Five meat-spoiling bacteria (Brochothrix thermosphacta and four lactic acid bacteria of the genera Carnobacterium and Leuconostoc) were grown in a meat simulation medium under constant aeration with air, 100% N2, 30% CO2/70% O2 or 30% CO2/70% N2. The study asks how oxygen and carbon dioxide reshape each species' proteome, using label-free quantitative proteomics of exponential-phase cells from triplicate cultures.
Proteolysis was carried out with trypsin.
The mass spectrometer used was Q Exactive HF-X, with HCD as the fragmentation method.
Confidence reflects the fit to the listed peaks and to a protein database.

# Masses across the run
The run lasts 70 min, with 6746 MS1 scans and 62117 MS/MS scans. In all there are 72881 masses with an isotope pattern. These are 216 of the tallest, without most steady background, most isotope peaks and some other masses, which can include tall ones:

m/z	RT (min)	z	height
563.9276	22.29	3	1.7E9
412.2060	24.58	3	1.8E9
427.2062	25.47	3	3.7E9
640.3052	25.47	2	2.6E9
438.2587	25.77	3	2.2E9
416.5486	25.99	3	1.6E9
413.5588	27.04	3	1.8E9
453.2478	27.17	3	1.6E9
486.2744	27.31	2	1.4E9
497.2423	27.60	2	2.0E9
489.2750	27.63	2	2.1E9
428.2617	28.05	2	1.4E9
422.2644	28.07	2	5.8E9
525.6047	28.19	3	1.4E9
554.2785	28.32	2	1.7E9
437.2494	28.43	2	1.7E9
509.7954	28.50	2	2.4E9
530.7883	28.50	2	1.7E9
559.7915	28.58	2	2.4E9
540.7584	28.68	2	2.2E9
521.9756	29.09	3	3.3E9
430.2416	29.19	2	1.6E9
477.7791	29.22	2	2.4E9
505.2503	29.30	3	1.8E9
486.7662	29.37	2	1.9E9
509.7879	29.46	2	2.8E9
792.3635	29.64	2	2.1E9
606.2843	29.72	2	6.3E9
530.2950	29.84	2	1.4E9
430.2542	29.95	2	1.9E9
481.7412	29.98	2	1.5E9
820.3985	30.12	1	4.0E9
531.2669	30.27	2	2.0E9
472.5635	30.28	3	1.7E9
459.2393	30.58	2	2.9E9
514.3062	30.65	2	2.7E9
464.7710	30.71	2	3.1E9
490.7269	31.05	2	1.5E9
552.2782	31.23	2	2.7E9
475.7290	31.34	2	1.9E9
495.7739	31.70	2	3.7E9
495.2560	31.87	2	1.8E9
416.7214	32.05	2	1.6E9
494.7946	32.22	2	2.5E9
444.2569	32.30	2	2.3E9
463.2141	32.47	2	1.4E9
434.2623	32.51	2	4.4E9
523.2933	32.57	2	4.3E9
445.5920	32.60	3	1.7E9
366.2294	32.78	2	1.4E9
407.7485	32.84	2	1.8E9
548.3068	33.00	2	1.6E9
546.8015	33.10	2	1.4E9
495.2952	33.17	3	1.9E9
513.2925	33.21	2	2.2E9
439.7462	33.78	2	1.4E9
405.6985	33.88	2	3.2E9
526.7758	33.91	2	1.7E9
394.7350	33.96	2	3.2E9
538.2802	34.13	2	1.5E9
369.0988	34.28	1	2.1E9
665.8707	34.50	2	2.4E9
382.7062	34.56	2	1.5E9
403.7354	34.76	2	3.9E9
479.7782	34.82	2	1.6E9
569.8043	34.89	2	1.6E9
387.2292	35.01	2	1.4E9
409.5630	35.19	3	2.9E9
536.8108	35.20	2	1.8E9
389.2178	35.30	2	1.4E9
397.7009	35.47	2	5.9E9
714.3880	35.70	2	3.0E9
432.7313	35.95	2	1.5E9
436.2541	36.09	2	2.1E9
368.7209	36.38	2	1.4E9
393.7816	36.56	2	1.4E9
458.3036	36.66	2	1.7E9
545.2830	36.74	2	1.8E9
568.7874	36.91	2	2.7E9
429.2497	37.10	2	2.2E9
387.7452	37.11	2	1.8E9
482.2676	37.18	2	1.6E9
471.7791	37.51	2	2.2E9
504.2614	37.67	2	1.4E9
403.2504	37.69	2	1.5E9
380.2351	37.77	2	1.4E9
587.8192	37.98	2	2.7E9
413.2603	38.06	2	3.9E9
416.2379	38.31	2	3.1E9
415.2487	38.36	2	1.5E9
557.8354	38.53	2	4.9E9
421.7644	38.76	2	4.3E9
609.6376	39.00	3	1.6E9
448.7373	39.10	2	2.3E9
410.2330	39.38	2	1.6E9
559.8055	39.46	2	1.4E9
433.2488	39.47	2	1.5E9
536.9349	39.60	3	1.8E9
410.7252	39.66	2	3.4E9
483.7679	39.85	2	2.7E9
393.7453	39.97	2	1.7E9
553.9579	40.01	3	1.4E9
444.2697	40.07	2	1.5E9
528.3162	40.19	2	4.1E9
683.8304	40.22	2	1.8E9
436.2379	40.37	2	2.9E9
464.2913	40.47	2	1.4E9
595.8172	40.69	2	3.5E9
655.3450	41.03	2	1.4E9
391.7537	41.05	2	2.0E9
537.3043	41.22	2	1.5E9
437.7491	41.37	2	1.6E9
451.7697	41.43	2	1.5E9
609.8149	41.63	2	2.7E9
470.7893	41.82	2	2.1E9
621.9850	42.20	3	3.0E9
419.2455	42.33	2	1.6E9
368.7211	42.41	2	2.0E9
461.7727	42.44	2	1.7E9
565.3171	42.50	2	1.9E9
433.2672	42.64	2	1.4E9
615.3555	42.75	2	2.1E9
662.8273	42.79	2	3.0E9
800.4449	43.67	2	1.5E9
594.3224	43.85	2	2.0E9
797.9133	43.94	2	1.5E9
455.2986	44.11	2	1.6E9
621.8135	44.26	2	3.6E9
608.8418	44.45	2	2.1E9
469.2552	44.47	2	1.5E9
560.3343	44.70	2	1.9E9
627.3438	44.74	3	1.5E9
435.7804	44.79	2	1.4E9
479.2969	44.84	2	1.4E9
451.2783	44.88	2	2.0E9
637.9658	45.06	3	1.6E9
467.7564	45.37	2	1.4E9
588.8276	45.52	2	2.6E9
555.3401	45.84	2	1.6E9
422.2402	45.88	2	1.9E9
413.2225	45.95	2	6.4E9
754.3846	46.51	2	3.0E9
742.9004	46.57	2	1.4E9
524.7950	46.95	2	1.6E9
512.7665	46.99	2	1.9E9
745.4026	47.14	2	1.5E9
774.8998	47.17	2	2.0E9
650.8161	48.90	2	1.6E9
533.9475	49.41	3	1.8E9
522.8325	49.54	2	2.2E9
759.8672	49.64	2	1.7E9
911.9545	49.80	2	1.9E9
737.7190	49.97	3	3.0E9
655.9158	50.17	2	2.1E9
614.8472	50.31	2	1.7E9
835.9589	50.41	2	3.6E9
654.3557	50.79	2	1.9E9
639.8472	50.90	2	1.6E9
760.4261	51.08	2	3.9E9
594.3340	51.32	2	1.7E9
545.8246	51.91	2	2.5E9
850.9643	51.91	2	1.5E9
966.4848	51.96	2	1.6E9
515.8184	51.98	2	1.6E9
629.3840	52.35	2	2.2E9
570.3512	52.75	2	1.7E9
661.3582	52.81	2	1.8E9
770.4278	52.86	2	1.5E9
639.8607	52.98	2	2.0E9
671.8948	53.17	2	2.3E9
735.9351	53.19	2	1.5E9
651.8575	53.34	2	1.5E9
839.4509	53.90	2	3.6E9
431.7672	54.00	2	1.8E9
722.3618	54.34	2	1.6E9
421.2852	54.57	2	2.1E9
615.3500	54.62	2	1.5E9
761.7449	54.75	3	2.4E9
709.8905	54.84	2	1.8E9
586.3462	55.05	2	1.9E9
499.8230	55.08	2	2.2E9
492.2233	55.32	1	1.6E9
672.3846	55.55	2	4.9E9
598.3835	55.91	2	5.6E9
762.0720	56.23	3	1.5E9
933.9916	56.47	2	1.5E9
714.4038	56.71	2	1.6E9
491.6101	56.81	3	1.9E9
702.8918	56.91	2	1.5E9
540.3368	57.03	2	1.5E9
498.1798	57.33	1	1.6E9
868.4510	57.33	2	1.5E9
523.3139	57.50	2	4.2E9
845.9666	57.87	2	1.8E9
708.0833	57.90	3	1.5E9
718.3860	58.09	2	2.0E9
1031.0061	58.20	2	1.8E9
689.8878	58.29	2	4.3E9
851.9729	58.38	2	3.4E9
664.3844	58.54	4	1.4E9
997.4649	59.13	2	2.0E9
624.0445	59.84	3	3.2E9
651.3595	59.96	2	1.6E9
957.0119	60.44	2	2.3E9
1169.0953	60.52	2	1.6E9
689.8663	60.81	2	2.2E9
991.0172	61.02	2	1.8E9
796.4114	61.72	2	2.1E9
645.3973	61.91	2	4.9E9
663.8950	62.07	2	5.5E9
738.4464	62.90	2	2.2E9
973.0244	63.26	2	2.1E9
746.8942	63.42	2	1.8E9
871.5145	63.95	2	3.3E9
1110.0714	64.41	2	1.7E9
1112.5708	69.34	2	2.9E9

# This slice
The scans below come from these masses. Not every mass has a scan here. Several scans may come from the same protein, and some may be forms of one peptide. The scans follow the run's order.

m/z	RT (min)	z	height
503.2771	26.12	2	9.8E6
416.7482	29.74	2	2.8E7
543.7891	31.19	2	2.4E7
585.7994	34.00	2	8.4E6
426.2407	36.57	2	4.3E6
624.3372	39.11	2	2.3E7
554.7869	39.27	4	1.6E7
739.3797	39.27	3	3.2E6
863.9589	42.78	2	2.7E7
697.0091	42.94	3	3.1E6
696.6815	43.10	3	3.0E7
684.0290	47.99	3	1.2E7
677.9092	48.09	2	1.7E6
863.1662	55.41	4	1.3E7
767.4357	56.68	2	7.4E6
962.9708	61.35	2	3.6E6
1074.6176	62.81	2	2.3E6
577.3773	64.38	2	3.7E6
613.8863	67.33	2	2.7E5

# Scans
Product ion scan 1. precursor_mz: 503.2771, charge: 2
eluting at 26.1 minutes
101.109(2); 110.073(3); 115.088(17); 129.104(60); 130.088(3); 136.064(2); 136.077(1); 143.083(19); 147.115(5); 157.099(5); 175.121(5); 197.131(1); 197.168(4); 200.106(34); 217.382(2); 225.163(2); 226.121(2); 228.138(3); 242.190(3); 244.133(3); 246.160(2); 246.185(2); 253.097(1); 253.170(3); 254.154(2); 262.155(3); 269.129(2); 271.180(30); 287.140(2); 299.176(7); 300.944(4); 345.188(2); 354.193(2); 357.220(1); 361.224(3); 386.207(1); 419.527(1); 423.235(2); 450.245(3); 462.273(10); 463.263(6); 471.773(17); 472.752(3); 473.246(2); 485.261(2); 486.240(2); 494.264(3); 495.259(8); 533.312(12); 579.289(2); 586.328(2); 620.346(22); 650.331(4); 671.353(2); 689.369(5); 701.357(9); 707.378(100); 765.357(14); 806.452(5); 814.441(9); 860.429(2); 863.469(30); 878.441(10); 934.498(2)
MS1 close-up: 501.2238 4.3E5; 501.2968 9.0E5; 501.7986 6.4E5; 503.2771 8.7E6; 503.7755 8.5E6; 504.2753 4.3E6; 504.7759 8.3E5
Top candidate: AAGVSSATVSR
Confidence in the match: secure
Ion assignments: y1 175.121, y2 262.155, y3 361.224, y4 462.273, y5 533.312, y6 620.346, y7 707.378, y7^2 354.193, y8 806.452, y9 863.469, b2 143.083, b3 200.106, b4 299.176, b5 386.207, b6 473.246, y7-H2O 689.369, y7-H2O^2 345.188, y9-H2O^2 423.235, a2 115.088, a4 271.180, int(GV-CO) 129.104, int(GV) 157.099, int(GVS-H2O) 226.121, int(AGV) 228.138, int(GVS) 244.133
Likely also present: KLDAEGM[Oxidation]VK [z=2] - y1 147.115, b2 242.190, y2 246.185, b3 357.220, y4 450.245, y5 579.289, y6 650.331, y7 765.357, b8 860.429, y8 878.441

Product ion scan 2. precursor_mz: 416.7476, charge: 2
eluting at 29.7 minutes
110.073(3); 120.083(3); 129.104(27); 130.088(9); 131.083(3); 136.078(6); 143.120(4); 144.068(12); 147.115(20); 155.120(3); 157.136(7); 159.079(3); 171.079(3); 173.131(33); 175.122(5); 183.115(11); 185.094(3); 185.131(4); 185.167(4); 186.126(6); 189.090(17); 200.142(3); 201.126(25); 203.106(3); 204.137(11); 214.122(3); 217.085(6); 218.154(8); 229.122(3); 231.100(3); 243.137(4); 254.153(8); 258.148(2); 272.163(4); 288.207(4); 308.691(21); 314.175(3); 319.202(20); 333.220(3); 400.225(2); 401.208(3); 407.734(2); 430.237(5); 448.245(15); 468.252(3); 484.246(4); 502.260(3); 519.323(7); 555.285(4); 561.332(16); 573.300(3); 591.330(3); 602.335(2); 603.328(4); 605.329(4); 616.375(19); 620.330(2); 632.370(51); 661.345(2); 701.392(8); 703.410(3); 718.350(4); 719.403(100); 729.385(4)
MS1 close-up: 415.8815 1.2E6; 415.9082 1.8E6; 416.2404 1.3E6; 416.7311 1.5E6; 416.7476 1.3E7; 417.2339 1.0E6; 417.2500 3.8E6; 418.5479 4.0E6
Top candidate: ISAIETAK
Confidence in the match: secure
Ion assignments: y1 147.115, y2 218.154, y3 319.202, y4 448.245, y5 561.332, y6 632.370, y7 719.403, b2 201.126, b3 272.163, y1-H2O 129.104, y1-NH3 130.088, y2-H2O 200.142, y4-H2O 430.237, y7-H2O 701.392, b2-H2O 183.115, b3-H2O 254.153, a2 173.131, int(SA-CO) 131.083, int(AI-CO) 157.136, int(SA) 159.079, int(AI) 185.131, int(ET-CO) 203.106, int(ET) 231.100, int(IE) 243.137, int(AIE) 314.175, int(SAIE) 401.208

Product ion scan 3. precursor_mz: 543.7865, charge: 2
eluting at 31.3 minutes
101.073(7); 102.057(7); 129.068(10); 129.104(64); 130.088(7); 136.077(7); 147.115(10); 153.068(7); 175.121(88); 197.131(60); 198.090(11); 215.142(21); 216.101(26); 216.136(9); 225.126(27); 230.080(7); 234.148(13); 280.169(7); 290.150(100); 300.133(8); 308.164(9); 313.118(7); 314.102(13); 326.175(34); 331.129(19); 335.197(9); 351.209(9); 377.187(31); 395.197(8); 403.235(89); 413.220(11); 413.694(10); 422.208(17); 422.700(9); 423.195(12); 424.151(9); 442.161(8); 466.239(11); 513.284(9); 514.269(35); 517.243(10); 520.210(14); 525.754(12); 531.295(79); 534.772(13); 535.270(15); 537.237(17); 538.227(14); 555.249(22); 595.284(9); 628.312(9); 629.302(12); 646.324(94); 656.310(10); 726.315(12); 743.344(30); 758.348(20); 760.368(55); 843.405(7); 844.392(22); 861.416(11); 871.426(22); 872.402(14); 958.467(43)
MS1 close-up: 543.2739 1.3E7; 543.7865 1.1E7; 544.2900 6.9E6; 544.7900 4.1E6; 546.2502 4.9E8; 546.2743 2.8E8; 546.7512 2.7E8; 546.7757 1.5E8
Top candidate: KSIYEMTSK
Confidence in the match: probable
Ion assignments: y1 147.115, y2 234.148, y3 335.197, y4 466.239, y5 595.284, y6 758.348, y7 871.426, y8 958.467, b2 216.136, y1-H2O 129.104, y1-NH3 130.088, p-NH3^2 535.270, imm. E 102.057, imm. Y 136.077

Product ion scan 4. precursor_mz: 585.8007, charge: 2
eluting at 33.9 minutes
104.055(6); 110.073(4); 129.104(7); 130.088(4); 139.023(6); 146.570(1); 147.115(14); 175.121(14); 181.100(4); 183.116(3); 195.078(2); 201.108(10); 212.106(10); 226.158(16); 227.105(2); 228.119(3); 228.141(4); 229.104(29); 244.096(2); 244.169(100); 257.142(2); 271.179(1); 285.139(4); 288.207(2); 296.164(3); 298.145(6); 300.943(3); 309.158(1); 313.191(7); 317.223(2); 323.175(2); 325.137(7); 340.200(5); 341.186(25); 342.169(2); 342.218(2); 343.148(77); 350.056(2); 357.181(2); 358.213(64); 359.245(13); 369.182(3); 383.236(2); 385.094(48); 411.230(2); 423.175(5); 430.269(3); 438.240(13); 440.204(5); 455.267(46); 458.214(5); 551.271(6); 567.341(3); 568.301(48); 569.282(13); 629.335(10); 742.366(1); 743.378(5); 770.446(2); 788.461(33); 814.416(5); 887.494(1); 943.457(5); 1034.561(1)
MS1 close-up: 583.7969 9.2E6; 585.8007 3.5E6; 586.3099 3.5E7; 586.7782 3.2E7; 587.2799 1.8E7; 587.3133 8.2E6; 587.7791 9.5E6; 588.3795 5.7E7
Top candidate: LNEANPDELR
Confidence in the match: probable
Ion assignments: y1 175.121, y2 288.207, y5 629.335, y6 743.378, y7 814.416, y8 943.457, b3 357.181, y2-NH3 271.179
Likely also present: HFQETVPSVK [z=2] - y1 147.115, b2 285.139, y4 430.269, b6 742.366, y8 887.494, y9 1034.561

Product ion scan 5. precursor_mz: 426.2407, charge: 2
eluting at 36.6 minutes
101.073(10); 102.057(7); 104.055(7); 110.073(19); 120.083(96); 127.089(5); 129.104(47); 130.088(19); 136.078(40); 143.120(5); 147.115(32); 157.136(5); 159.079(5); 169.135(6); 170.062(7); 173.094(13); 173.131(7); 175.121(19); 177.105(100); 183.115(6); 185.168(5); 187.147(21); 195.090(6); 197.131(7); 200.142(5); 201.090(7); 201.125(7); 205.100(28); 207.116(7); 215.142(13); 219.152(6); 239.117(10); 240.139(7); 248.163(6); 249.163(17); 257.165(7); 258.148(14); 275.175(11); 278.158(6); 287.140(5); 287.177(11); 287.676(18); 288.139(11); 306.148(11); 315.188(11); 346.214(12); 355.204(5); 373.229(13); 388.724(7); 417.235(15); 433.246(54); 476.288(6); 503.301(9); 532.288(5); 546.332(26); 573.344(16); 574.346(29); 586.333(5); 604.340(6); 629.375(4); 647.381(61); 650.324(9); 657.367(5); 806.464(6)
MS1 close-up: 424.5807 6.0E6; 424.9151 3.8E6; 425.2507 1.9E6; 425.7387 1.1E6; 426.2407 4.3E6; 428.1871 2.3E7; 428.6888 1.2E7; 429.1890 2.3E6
Top candidate: GFTLSAQK
Confidence in the match: secure
Ion assignments: y1 147.115, y2 275.175, y3 346.214, y4 433.246, y5 546.332, y6 647.381, b2 205.100, b3 306.148, y1-H2O 129.104, y1-NH3 130.088, y2-H2O 257.165, y2-NH3 258.148, y6-H2O 629.375, y6-H2O^2 315.188, y7-H2O^2 388.724, b3-H2O 288.139, a2 177.105, p-H2O^2 417.235, int(SA) 159.079, int(LS-CO) 173.131, int(LS-H2O) 183.115, int(TL-CO) 187.147, int(TL-H2O) 197.131, int(LS) 201.125, int(TL) 215.142, int(SAQ) 287.140, imm. Q 101.073, imm. F 120.083

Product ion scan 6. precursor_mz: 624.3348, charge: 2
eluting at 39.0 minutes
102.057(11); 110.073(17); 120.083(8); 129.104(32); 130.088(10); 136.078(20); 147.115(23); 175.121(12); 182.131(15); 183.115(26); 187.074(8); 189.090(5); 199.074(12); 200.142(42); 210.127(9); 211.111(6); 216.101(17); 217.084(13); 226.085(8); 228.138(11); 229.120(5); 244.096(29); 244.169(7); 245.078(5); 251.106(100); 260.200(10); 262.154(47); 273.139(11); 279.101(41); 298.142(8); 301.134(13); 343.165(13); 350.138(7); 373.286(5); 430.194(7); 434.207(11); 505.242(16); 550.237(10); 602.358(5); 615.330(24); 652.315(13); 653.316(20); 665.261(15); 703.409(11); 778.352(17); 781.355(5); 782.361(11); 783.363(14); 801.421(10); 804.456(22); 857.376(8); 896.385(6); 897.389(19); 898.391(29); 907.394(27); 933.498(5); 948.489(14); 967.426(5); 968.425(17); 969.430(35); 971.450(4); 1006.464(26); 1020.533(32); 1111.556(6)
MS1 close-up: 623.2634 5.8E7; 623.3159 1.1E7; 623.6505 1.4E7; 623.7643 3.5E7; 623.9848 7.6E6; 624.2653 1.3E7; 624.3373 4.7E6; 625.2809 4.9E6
Top candidate: QVSETTNDLLK
Confidence in the match: secure
Ion assignments: y1 147.115, y2 260.200, y3 373.286, y5 602.358, y6 703.409, y7 804.456, y8 933.498, y9 1020.533, b2 228.138, y1-H2O 129.104, y1-NH3 130.088, b2-H2O 210.127, b2-NH3 211.111, b3-NH3 298.142, b8-H2O 857.376, b9-NH3 971.450, a2 200.142, p-H2O^2 615.330, int(NDL) 343.165, imm. E 102.057
Likely also present: DYADEFAGDSR [z=2] - y1 175.121, y2 262.154, b2 279.101, b3 350.138, y4 434.207, y5 505.242, y6 652.315, y7 781.355, y8 896.385, y9 967.426

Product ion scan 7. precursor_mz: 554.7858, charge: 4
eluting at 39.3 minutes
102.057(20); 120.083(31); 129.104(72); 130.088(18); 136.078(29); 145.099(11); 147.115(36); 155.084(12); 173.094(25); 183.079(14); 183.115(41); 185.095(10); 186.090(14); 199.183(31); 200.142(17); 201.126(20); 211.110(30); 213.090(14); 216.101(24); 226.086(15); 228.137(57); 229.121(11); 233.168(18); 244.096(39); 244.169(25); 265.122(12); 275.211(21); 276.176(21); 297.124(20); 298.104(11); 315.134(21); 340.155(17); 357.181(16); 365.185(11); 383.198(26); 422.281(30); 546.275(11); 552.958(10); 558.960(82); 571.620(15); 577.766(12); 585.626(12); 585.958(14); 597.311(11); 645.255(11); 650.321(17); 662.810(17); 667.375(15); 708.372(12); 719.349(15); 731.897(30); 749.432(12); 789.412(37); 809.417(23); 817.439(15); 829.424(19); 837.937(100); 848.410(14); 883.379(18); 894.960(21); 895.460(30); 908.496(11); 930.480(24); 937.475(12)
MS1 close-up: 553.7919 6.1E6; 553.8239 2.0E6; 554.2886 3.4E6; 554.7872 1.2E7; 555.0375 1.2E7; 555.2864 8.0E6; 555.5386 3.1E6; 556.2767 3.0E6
Top candidate: LNEANPDELRAEDNNVFKK
Confidence in the match: secure
Ion assignments: y1 147.115, y2 275.211, y3 422.281, y11^2 667.375, y12^2 731.897, y13^2 789.412, y14^2 837.937, y14^3 558.960, y15^2 894.960, y16^2 930.480, b2 228.137, b3 357.181, y1-H2O 129.104, y1-NH3 130.088, y14-NH3^2 829.424, b2-NH3 211.110, b3-NH3 340.155, a2 200.142, int(PD-CO) 185.095, int(AN) 186.090, int(PD) 213.090, int(NE-CO) 216.101, int(NE-H2O) 226.086, int(NE) 244.096, int(FK) 276.176, int(NEA-H2O) 297.124, int(NEA) 315.134, imm. E 102.057, imm. F 120.083, y15^2 M+1 895.460

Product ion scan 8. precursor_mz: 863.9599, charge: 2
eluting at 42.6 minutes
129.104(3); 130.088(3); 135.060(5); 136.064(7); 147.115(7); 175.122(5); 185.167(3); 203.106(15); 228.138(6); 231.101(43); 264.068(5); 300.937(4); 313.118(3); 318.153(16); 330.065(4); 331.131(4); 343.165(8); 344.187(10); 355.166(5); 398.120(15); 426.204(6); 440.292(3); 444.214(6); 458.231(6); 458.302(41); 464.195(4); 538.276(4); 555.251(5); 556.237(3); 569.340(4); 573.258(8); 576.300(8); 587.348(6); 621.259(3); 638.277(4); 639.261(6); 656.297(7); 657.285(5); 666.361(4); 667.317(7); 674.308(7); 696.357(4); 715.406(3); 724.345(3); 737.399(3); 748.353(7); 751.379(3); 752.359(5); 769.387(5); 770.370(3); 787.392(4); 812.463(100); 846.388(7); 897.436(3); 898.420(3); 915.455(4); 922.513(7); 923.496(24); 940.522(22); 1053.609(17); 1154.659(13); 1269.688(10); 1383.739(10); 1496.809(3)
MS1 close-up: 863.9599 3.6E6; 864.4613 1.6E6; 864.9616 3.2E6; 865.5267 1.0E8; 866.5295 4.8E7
Top candidate: TELNDTIQPQEPTIK
Confidence in the match: secure
Ion assignments: y1 147.115, y4 458.302, y5 587.348, y6 715.406, y7 812.463, y8 940.522, y9 1053.609, y10 1154.659, y11 1269.688, y12 1383.739, y13 1496.809, b2 231.101, b3 344.187, b4 458.231, b5 573.258, b6 674.308, b7 787.392, b8 915.455, y1-H2O 129.104, y1-NH3 130.088, y4-H2O 440.292, y5-H2O 569.340, y8-H2O 922.513, y8-NH3 923.496, b5-H2O 555.251, b5-NH3 556.237, b6-H2O 656.297, b6-NH3 657.285, b7-H2O 769.387, b7-NH3 770.370, b8-H2O 897.436, b8-NH3 898.420, a2 203.106, int(LN) 228.138, int(NDT-H2O) 313.118, int(NDT) 331.131, int(LND) 343.165, int(PQE) 355.166, int(LNDT) 444.214

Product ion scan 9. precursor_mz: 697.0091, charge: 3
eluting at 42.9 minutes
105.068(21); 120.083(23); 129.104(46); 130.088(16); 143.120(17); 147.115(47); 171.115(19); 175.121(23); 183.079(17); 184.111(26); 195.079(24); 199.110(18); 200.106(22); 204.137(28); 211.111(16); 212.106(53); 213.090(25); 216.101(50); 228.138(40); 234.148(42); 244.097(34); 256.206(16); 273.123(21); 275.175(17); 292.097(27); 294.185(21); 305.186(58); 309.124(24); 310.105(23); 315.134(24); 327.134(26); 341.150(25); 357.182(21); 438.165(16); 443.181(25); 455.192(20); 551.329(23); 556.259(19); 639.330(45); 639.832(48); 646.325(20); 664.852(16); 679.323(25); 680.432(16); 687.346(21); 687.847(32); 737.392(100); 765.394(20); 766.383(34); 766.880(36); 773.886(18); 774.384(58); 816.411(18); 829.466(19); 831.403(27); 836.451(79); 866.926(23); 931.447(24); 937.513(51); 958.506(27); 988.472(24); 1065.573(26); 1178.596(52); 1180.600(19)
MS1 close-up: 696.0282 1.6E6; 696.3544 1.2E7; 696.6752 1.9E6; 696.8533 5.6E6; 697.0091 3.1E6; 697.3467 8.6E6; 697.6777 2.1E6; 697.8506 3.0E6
Top candidate: LNEANPDELRAEDN[Deamidated]NVFK
Confidence in the match: uncertain
Competing matches: LNEANPDELRAEDNN[Deamidated]VFK, outside chance; LNEAN[Deamidated]PDELRAEDNNVFK, outside chance
These differ only in where the modification sits.
Ion assignments, taking the likeliest candidate: y1 147.115, y2 294.185, y13^2 774.384, y14^2 831.403, y15^2 866.926, y16^2 931.447, y17^2 988.472, b2 228.138, b3 357.182, y1-H2O 129.104, y1-NH3 130.088, b2-NH3 211.111, imm. F 120.083

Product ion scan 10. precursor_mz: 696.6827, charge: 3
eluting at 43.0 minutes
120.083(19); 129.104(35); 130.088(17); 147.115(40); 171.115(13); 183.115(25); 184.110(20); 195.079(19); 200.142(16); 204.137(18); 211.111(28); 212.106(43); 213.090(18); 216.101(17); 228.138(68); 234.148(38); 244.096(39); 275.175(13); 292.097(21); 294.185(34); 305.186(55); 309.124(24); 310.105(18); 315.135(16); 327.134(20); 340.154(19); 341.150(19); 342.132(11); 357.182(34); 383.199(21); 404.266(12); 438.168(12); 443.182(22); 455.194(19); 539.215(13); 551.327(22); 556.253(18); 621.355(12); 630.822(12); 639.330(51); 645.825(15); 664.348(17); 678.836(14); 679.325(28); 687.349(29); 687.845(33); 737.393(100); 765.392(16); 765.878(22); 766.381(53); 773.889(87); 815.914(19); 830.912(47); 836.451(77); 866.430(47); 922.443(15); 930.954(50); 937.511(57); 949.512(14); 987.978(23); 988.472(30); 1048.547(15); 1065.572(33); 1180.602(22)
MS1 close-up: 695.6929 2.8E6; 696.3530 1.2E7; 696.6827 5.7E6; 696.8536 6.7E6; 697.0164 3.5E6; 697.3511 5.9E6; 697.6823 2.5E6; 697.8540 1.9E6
Compared with scan 7, this peptide measures about 128.09 Da lighter. The peaks in common include scan 7's b2, b3 and y1. Moved by the same mass, divided by the ion's charge: that scan's y3 to 294.185 (y2 here), y14^2 to 773.889 (y13^2 here), y15^2 to 830.912 (y14^2 here), y16^2 to 866.430 (y15^2 here).
Top candidate: LNEANPDELRAEDNNVFK
Confidence in the match: probable
Ion assignments: y1 147.115, y2 294.185, y13^2 773.889, y14^2 830.912, y15^2 866.430, y16^2 930.954, y17^2 987.978, b2 228.138, b3 357.182, y1-H2O 129.104, y1-NH3 130.088, y16-NH3^2 922.443, b2-NH3 211.111, b3-NH3 340.154, a2 200.142, int(NEA) 315.135, int(PDE) 342.132, imm. F 120.083, y17^2 M+1 988.472
Likely also present: NPDQTVGEFVASK [z=2] - b2 212.106, y2 234.148, y3 305.186, b3 327.134, b4 455.194, y5 551.327, y7 737.393, y9 937.511, y10 1065.572, y11 1180.602

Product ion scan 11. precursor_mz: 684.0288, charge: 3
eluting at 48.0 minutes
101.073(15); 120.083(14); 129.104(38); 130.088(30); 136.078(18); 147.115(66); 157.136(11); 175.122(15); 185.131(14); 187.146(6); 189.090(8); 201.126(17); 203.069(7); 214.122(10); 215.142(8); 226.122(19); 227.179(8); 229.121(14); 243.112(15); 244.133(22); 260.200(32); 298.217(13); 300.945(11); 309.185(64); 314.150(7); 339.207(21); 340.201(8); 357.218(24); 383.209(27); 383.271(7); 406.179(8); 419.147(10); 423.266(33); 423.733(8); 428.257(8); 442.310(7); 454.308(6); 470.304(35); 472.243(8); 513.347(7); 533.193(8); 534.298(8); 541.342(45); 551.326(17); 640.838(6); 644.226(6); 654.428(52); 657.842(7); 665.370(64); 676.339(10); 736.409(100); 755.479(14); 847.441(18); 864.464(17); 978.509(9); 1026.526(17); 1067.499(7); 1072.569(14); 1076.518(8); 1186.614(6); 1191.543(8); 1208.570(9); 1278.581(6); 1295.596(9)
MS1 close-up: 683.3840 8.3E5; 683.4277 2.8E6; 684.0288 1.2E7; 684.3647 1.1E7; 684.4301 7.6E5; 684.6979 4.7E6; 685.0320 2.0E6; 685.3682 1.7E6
Top candidate: DKLLALTSDDNQANQYLK
Confidence in the match: secure
Ion assignments: y1 147.115, y2 260.200, y3 423.266, y4 551.326, y5 665.370, y6 736.409, y7 864.464, y8 978.509, y10 1208.570, y11 1295.596, b2 244.133, b3 357.218, b4 470.304, b5 541.342, b6 654.428, b7 755.479, b10 1072.569, b11 1186.614, b12^2 657.842, y1-H2O 129.104, y1-NH3 130.088, y4-NH3 534.298, y7-NH3 847.441, y9-NH3 1076.518, y10-NH3 1191.543, y11-NH3 1278.581, b2-H2O 226.122, b3-H2O 339.207, a4 442.310, a5 513.347, int(LA-CO) 157.136, int(LA) 185.131, int(LT-CO) 187.146, int(TS) 189.090, int(SD) 203.069, int(LT) 215.142, int(LL) 227.179, int(NQ) 243.112, int(LLA) 298.217, int(NQA) 314.150, int(NQY) 406.179, int(TSDD) 419.147, imm. Q 101.073, imm. Y 136.078

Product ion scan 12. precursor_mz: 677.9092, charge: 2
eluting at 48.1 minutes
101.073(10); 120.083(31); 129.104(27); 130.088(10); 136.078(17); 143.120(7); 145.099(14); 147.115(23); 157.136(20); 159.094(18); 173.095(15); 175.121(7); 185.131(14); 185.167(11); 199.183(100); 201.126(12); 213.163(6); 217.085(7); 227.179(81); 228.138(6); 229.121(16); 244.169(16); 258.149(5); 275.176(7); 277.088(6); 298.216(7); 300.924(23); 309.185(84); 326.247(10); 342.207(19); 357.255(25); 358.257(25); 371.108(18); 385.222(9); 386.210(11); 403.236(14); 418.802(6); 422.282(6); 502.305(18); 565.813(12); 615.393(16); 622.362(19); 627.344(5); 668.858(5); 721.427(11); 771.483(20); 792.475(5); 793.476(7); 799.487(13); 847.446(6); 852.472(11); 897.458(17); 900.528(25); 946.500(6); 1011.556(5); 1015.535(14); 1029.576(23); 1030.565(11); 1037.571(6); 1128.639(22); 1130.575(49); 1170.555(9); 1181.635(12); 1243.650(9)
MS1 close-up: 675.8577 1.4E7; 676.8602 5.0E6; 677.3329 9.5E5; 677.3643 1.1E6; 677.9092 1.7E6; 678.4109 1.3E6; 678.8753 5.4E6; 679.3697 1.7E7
Top candidate: LLVEEGVLVQQK
Confidence in the match: secure
Ion assignments: y1 147.115, y2 275.176, y3 403.236, y4 502.305, y5 615.393, y7 771.483, y8 900.528, y9 1029.576, y10 1128.639, b2 227.179, b3 326.247, y1-H2O 129.104, y1-NH3 130.088, y2-NH3 258.149, y3-H2O 385.222, y3-NH3 386.210, y9-H2O 1011.556, a2 199.183, int(LVE) 342.207, imm. Q 101.073

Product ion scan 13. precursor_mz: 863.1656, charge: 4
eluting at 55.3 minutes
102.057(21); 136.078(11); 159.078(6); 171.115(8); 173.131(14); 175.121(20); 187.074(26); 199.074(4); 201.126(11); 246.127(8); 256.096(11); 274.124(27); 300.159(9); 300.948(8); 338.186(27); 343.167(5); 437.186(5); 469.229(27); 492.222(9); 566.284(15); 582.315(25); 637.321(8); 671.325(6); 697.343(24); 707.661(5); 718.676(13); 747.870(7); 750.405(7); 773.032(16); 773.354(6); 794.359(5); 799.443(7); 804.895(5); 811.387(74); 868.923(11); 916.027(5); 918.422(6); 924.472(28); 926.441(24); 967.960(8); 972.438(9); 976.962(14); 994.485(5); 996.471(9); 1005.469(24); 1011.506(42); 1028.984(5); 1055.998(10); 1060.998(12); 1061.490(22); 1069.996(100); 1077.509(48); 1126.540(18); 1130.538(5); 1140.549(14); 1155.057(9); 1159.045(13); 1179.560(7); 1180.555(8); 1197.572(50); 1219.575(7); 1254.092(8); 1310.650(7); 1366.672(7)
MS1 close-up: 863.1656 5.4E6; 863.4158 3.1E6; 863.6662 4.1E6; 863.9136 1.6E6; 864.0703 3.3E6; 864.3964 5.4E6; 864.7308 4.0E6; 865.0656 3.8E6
Top candidate: LGEFSHTMLNHVQNQDTGEIGESLNDLMYR isolated at M+1
Confidence in the match: secure
Ion assignments: y1 175.121, y2 338.186, y3 469.229, y4 582.315, y5 697.343, y6 811.387, y7 924.472, y8 1011.506, y9 1140.549, y10 1197.572, y11 1310.650, b2 171.115, b3 300.159, b6 671.325, b10 1130.538, b12 1366.672, b13^2 747.870, b14^2 804.895, b15^2 868.923, b16^2 926.441, b17^2 976.962, b18^2 1005.469, b19^2 1069.996, b20^2 1126.540, b21^2 1155.057, b22^2 1219.575, y6-NH3 794.359, y8-NH3 994.485, y10-H2O 1179.560, y10-NH3 1180.555, b17-H2O^2 967.960, b18-H2O^2 996.471, b19-H2O^2 1060.998, b19-NH3^2 1061.490, b23-H2O^2 1254.092, int(TG) 159.078, int(SL-CO) 173.131, int(GE) 187.074, int(SL) 201.126, int(LND) 343.167, imm. E 102.057, imm. Y 136.078

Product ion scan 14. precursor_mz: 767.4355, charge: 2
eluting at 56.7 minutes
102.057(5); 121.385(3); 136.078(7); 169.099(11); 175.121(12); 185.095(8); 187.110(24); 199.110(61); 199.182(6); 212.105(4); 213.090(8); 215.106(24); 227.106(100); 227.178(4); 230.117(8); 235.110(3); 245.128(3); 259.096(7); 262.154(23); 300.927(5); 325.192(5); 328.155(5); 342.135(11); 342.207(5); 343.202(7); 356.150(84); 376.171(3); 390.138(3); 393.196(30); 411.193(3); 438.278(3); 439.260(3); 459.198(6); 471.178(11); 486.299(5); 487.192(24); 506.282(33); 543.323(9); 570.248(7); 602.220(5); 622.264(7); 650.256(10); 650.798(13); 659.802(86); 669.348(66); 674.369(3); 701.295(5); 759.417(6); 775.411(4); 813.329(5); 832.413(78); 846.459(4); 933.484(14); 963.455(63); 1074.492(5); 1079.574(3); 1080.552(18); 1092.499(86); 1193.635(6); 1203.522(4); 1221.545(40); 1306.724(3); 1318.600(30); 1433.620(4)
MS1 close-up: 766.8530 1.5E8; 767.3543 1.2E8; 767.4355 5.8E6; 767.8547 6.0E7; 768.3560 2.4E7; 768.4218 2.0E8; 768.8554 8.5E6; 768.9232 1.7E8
Top candidate: LLDITTIDYPIEK
Confidence in the match: probable
Ion assignments: y4 486.299, y9 1079.574, b2 227.178, b3 342.207, a2 199.182, imm. Y 136.078

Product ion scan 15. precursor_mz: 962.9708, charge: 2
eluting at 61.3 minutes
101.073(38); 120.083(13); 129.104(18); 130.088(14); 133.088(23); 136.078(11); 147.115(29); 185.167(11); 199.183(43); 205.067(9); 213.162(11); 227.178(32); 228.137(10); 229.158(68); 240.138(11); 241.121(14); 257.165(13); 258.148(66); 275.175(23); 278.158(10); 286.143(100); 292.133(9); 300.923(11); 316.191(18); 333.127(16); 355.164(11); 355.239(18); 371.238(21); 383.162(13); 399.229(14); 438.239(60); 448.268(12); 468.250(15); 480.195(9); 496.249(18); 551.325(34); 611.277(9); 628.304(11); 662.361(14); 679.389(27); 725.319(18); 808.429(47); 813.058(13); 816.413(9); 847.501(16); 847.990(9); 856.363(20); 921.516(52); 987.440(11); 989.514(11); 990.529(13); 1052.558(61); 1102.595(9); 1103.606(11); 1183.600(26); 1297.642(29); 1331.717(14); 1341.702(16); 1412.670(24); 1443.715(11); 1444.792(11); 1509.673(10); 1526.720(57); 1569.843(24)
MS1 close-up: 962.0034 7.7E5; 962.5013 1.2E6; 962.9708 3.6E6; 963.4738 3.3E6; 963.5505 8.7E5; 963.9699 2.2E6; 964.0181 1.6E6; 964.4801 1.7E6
Top candidate: N[Deamidated]GLLNDNMMLEQLYQK
Confidence in the match: probable
Ion assignments: y1 147.115, y2 275.175, y3 438.239, y4 551.325, y5 679.389, y6 808.429, y7 921.516, y8 1052.558, y9 1183.600, y10 1297.642, y11 1412.670, y12 1526.720, b3 286.143, b4 399.229, b6 628.304, y1-H2O 129.104, y1-NH3 130.088, y2-H2O 257.165, y5-NH3 662.361, b5-NH3 496.249, b6-NH3 611.277, b7-NH3 725.319, b8-NH3 856.363, a3 258.148, int(LL-CO) 199.183, int(LL) 227.178, int(LN) 228.137, int(YQ) 292.133, imm. Q 101.073, imm. Y 136.078

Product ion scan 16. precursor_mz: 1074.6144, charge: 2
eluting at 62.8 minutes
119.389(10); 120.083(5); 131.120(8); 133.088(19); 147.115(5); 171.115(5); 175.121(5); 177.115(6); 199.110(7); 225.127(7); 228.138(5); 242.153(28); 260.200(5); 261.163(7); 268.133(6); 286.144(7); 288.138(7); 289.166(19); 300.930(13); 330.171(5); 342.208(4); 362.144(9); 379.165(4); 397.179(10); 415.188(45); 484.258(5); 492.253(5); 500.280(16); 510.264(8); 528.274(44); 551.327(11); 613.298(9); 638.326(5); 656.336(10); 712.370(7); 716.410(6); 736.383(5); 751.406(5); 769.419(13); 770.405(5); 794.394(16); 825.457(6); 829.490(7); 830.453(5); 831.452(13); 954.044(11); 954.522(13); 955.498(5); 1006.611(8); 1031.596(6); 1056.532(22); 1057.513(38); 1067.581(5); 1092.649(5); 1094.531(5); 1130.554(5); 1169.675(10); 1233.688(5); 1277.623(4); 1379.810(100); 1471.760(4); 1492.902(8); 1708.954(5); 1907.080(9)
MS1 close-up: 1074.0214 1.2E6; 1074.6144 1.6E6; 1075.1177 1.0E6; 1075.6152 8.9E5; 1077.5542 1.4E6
Top candidate: IQPTSEIPIYTQLIYQIK
Confidence in the match: secure
Ion assignments: y1 147.115, y2 260.200, y4 551.327, y8 1006.611, y9 1169.675, y11 1379.810, y12 1492.902, y16 1907.080, y16^2 954.044, b2 242.153, b6 656.336, b7 769.419, b2-NH3 225.127, b5-NH3 510.264, b6-H2O 638.326, b7-H2O 751.406, int(PTS-H2O) 268.133, int(PTS) 286.144, int(SEI) 330.171, int(PTSE) 415.188, int(PTSEI) 528.274, int(PIYTQL) 716.410

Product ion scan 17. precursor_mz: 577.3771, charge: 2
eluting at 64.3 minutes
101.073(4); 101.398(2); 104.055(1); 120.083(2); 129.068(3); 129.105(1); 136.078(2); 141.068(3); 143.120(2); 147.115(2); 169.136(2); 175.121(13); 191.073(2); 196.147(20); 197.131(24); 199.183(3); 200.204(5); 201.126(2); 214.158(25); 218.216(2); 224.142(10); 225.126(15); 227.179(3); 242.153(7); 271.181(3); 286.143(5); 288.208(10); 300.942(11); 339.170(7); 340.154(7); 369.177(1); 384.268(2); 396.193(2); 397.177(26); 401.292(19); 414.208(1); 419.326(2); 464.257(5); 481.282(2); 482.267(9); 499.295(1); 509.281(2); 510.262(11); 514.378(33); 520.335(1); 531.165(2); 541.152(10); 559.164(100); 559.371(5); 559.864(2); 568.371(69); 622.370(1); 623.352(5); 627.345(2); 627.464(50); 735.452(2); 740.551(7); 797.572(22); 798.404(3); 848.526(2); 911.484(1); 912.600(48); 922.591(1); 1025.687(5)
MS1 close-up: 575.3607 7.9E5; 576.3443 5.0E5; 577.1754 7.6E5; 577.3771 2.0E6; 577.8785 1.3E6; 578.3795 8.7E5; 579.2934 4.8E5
Top candidate: QLDGLLLLIR
Confidence in the match: secure
Ion assignments: y1 175.121, y2 288.208, y3 401.292, y4 514.378, y5 627.464, y6 740.551, y7 797.572, y8 912.600, y9 1025.687, b2 242.153, b4 414.208, y2-NH3 271.181, y3-NH3 384.268, b2-H2O 224.142, b2-NH3 225.126, b3-H2O 339.170, b3-NH3 340.154, b4-H2O 396.193, b4-NH3 397.177, b5-H2O 509.281, b5-NH3 510.262, b6-H2O 622.370, b6-NH3 623.352, b7-H2O 735.452, a1 101.073, a2 214.158, p-H2O^2 568.371, int(LL-CO) 199.183, int(LL) 227.179, int(LDG) 286.143

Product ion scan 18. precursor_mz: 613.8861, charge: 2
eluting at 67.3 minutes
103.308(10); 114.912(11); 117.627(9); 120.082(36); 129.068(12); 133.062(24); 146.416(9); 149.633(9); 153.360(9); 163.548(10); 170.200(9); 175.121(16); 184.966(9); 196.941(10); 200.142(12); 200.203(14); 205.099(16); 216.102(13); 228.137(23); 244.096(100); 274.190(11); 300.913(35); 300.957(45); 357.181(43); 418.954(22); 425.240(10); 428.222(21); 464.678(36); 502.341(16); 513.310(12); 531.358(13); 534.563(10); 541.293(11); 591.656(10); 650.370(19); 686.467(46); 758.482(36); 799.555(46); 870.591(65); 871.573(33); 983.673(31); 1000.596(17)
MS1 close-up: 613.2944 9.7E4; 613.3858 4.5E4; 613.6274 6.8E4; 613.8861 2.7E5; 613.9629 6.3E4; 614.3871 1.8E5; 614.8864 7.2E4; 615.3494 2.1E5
Top candidate: N[Deamidated]QIAIALTLLR
Confidence in the match: favoured
Competing matches: NQ[Deamidated]IAIALTLLR, outside chance
These differ only in where the modification sits.
Ion assignments, taking the likeliest candidate: y1 175.121, y4 502.341, y6 686.467, y7 799.555, y8 870.591, y9 983.673, b2 244.096, b3 357.181, b4 428.222, a2 216.102

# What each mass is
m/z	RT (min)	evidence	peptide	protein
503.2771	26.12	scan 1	AAGVSSATVSR	LacI family transcriptional regulator (A0A7Z8CZR2)
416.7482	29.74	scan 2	ISAIETAK	Toxic anion resistance protein (A0A2R8A1V5)
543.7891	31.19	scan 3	KSIYEMTSK	Toxic anion resistance protein (A0A2R8A1V5)
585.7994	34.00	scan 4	LNEANPDELR	Toxic anion resistance protein (A0A2R8A1V5)
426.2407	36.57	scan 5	GFTLSAQK	LacI family transcriptional regulator (A0A7Z8CZR2)
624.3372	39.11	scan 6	QVSETTNDLLK	Toxic anion resistance protein (A0A2R8A1V5)
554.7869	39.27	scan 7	LNEANPDELRAEDNNVFKK	Toxic anion resistance protein (A0A2R8A1V5)
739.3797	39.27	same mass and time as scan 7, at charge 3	LNEANPDELRAEDNNVFKK	Toxic anion resistance protein (A0A2R8A1V5)
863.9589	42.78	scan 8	TELNDTIQPQEPTIK	Toxic anion resistance protein (A0A2R8A1V5)
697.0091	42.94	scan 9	LNEANPDELRAEDN[Deamidated]NVFK (site uncertain)	Toxic anion resistance protein (A0A2R8A1V5)
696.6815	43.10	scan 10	LNEANPDELRAEDNNVFK	Toxic anion resistance protein (A0A2R8A1V5)
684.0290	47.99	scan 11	DKLLALTSDDNQANQYLK	Toxic anion resistance protein (A0A2R8A1V5)
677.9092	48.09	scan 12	LLVEEGVLVQQK	GntR family transcriptional regulator (A0AAW8R860)
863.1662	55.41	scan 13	LGEFSHTMLNHVQNQDTGEIGESLNDLMYR isolated at M+1	Toxic anion resistance protein (A0A2R8A1V5)
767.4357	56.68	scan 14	LLDITTIDYPIEK	LacI family transcriptional regulator (A0A7Z8CZR2)
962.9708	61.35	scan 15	N[Deamidated]GLLNDNMMLEQLYQK	Toxic anion resistance protein (A0A2R8A1V5)
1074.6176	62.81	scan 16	IQPTSEIPIYTQLIYQIK	GntR family transcriptional regulator (A0AAW8R860)
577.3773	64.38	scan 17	QLDGLLLLIR	LacI family transcriptional regulator (A0A7Z8CZR2)
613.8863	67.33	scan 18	N[Deamidated]QIAIALTLLR (site uncertain)	Toxic anion resistance protein (A0A2R8A1V5)

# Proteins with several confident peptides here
- Scans 1, 5, 14 and 17: 4 peptides of LacI family transcriptional regulator (CKN69_07140, A0A7Z8CZR2). These scans cover residues 10-20, 79-86, 114-123 and 277-289 of its 323 residues.
- Scans 2, 3, 4, 6, 7, 8, 9, 10, 11, 13, 15 and 18: 11 peptides of Toxic anion resistance protein (CKN69_12055, A0A2R8A1V5). These scans cover residues 2-16, 94-142, 149-157, 177-192, 296-306, 316-326, 334-341 and 394-411 of its 411 residues.
- Scans 12 and 16: 2 peptides of GntR family transcriptional regulator (MX635_06095, A0AAW8R860). These scans cover residues 5-22 and 59-70 of its 132 residues.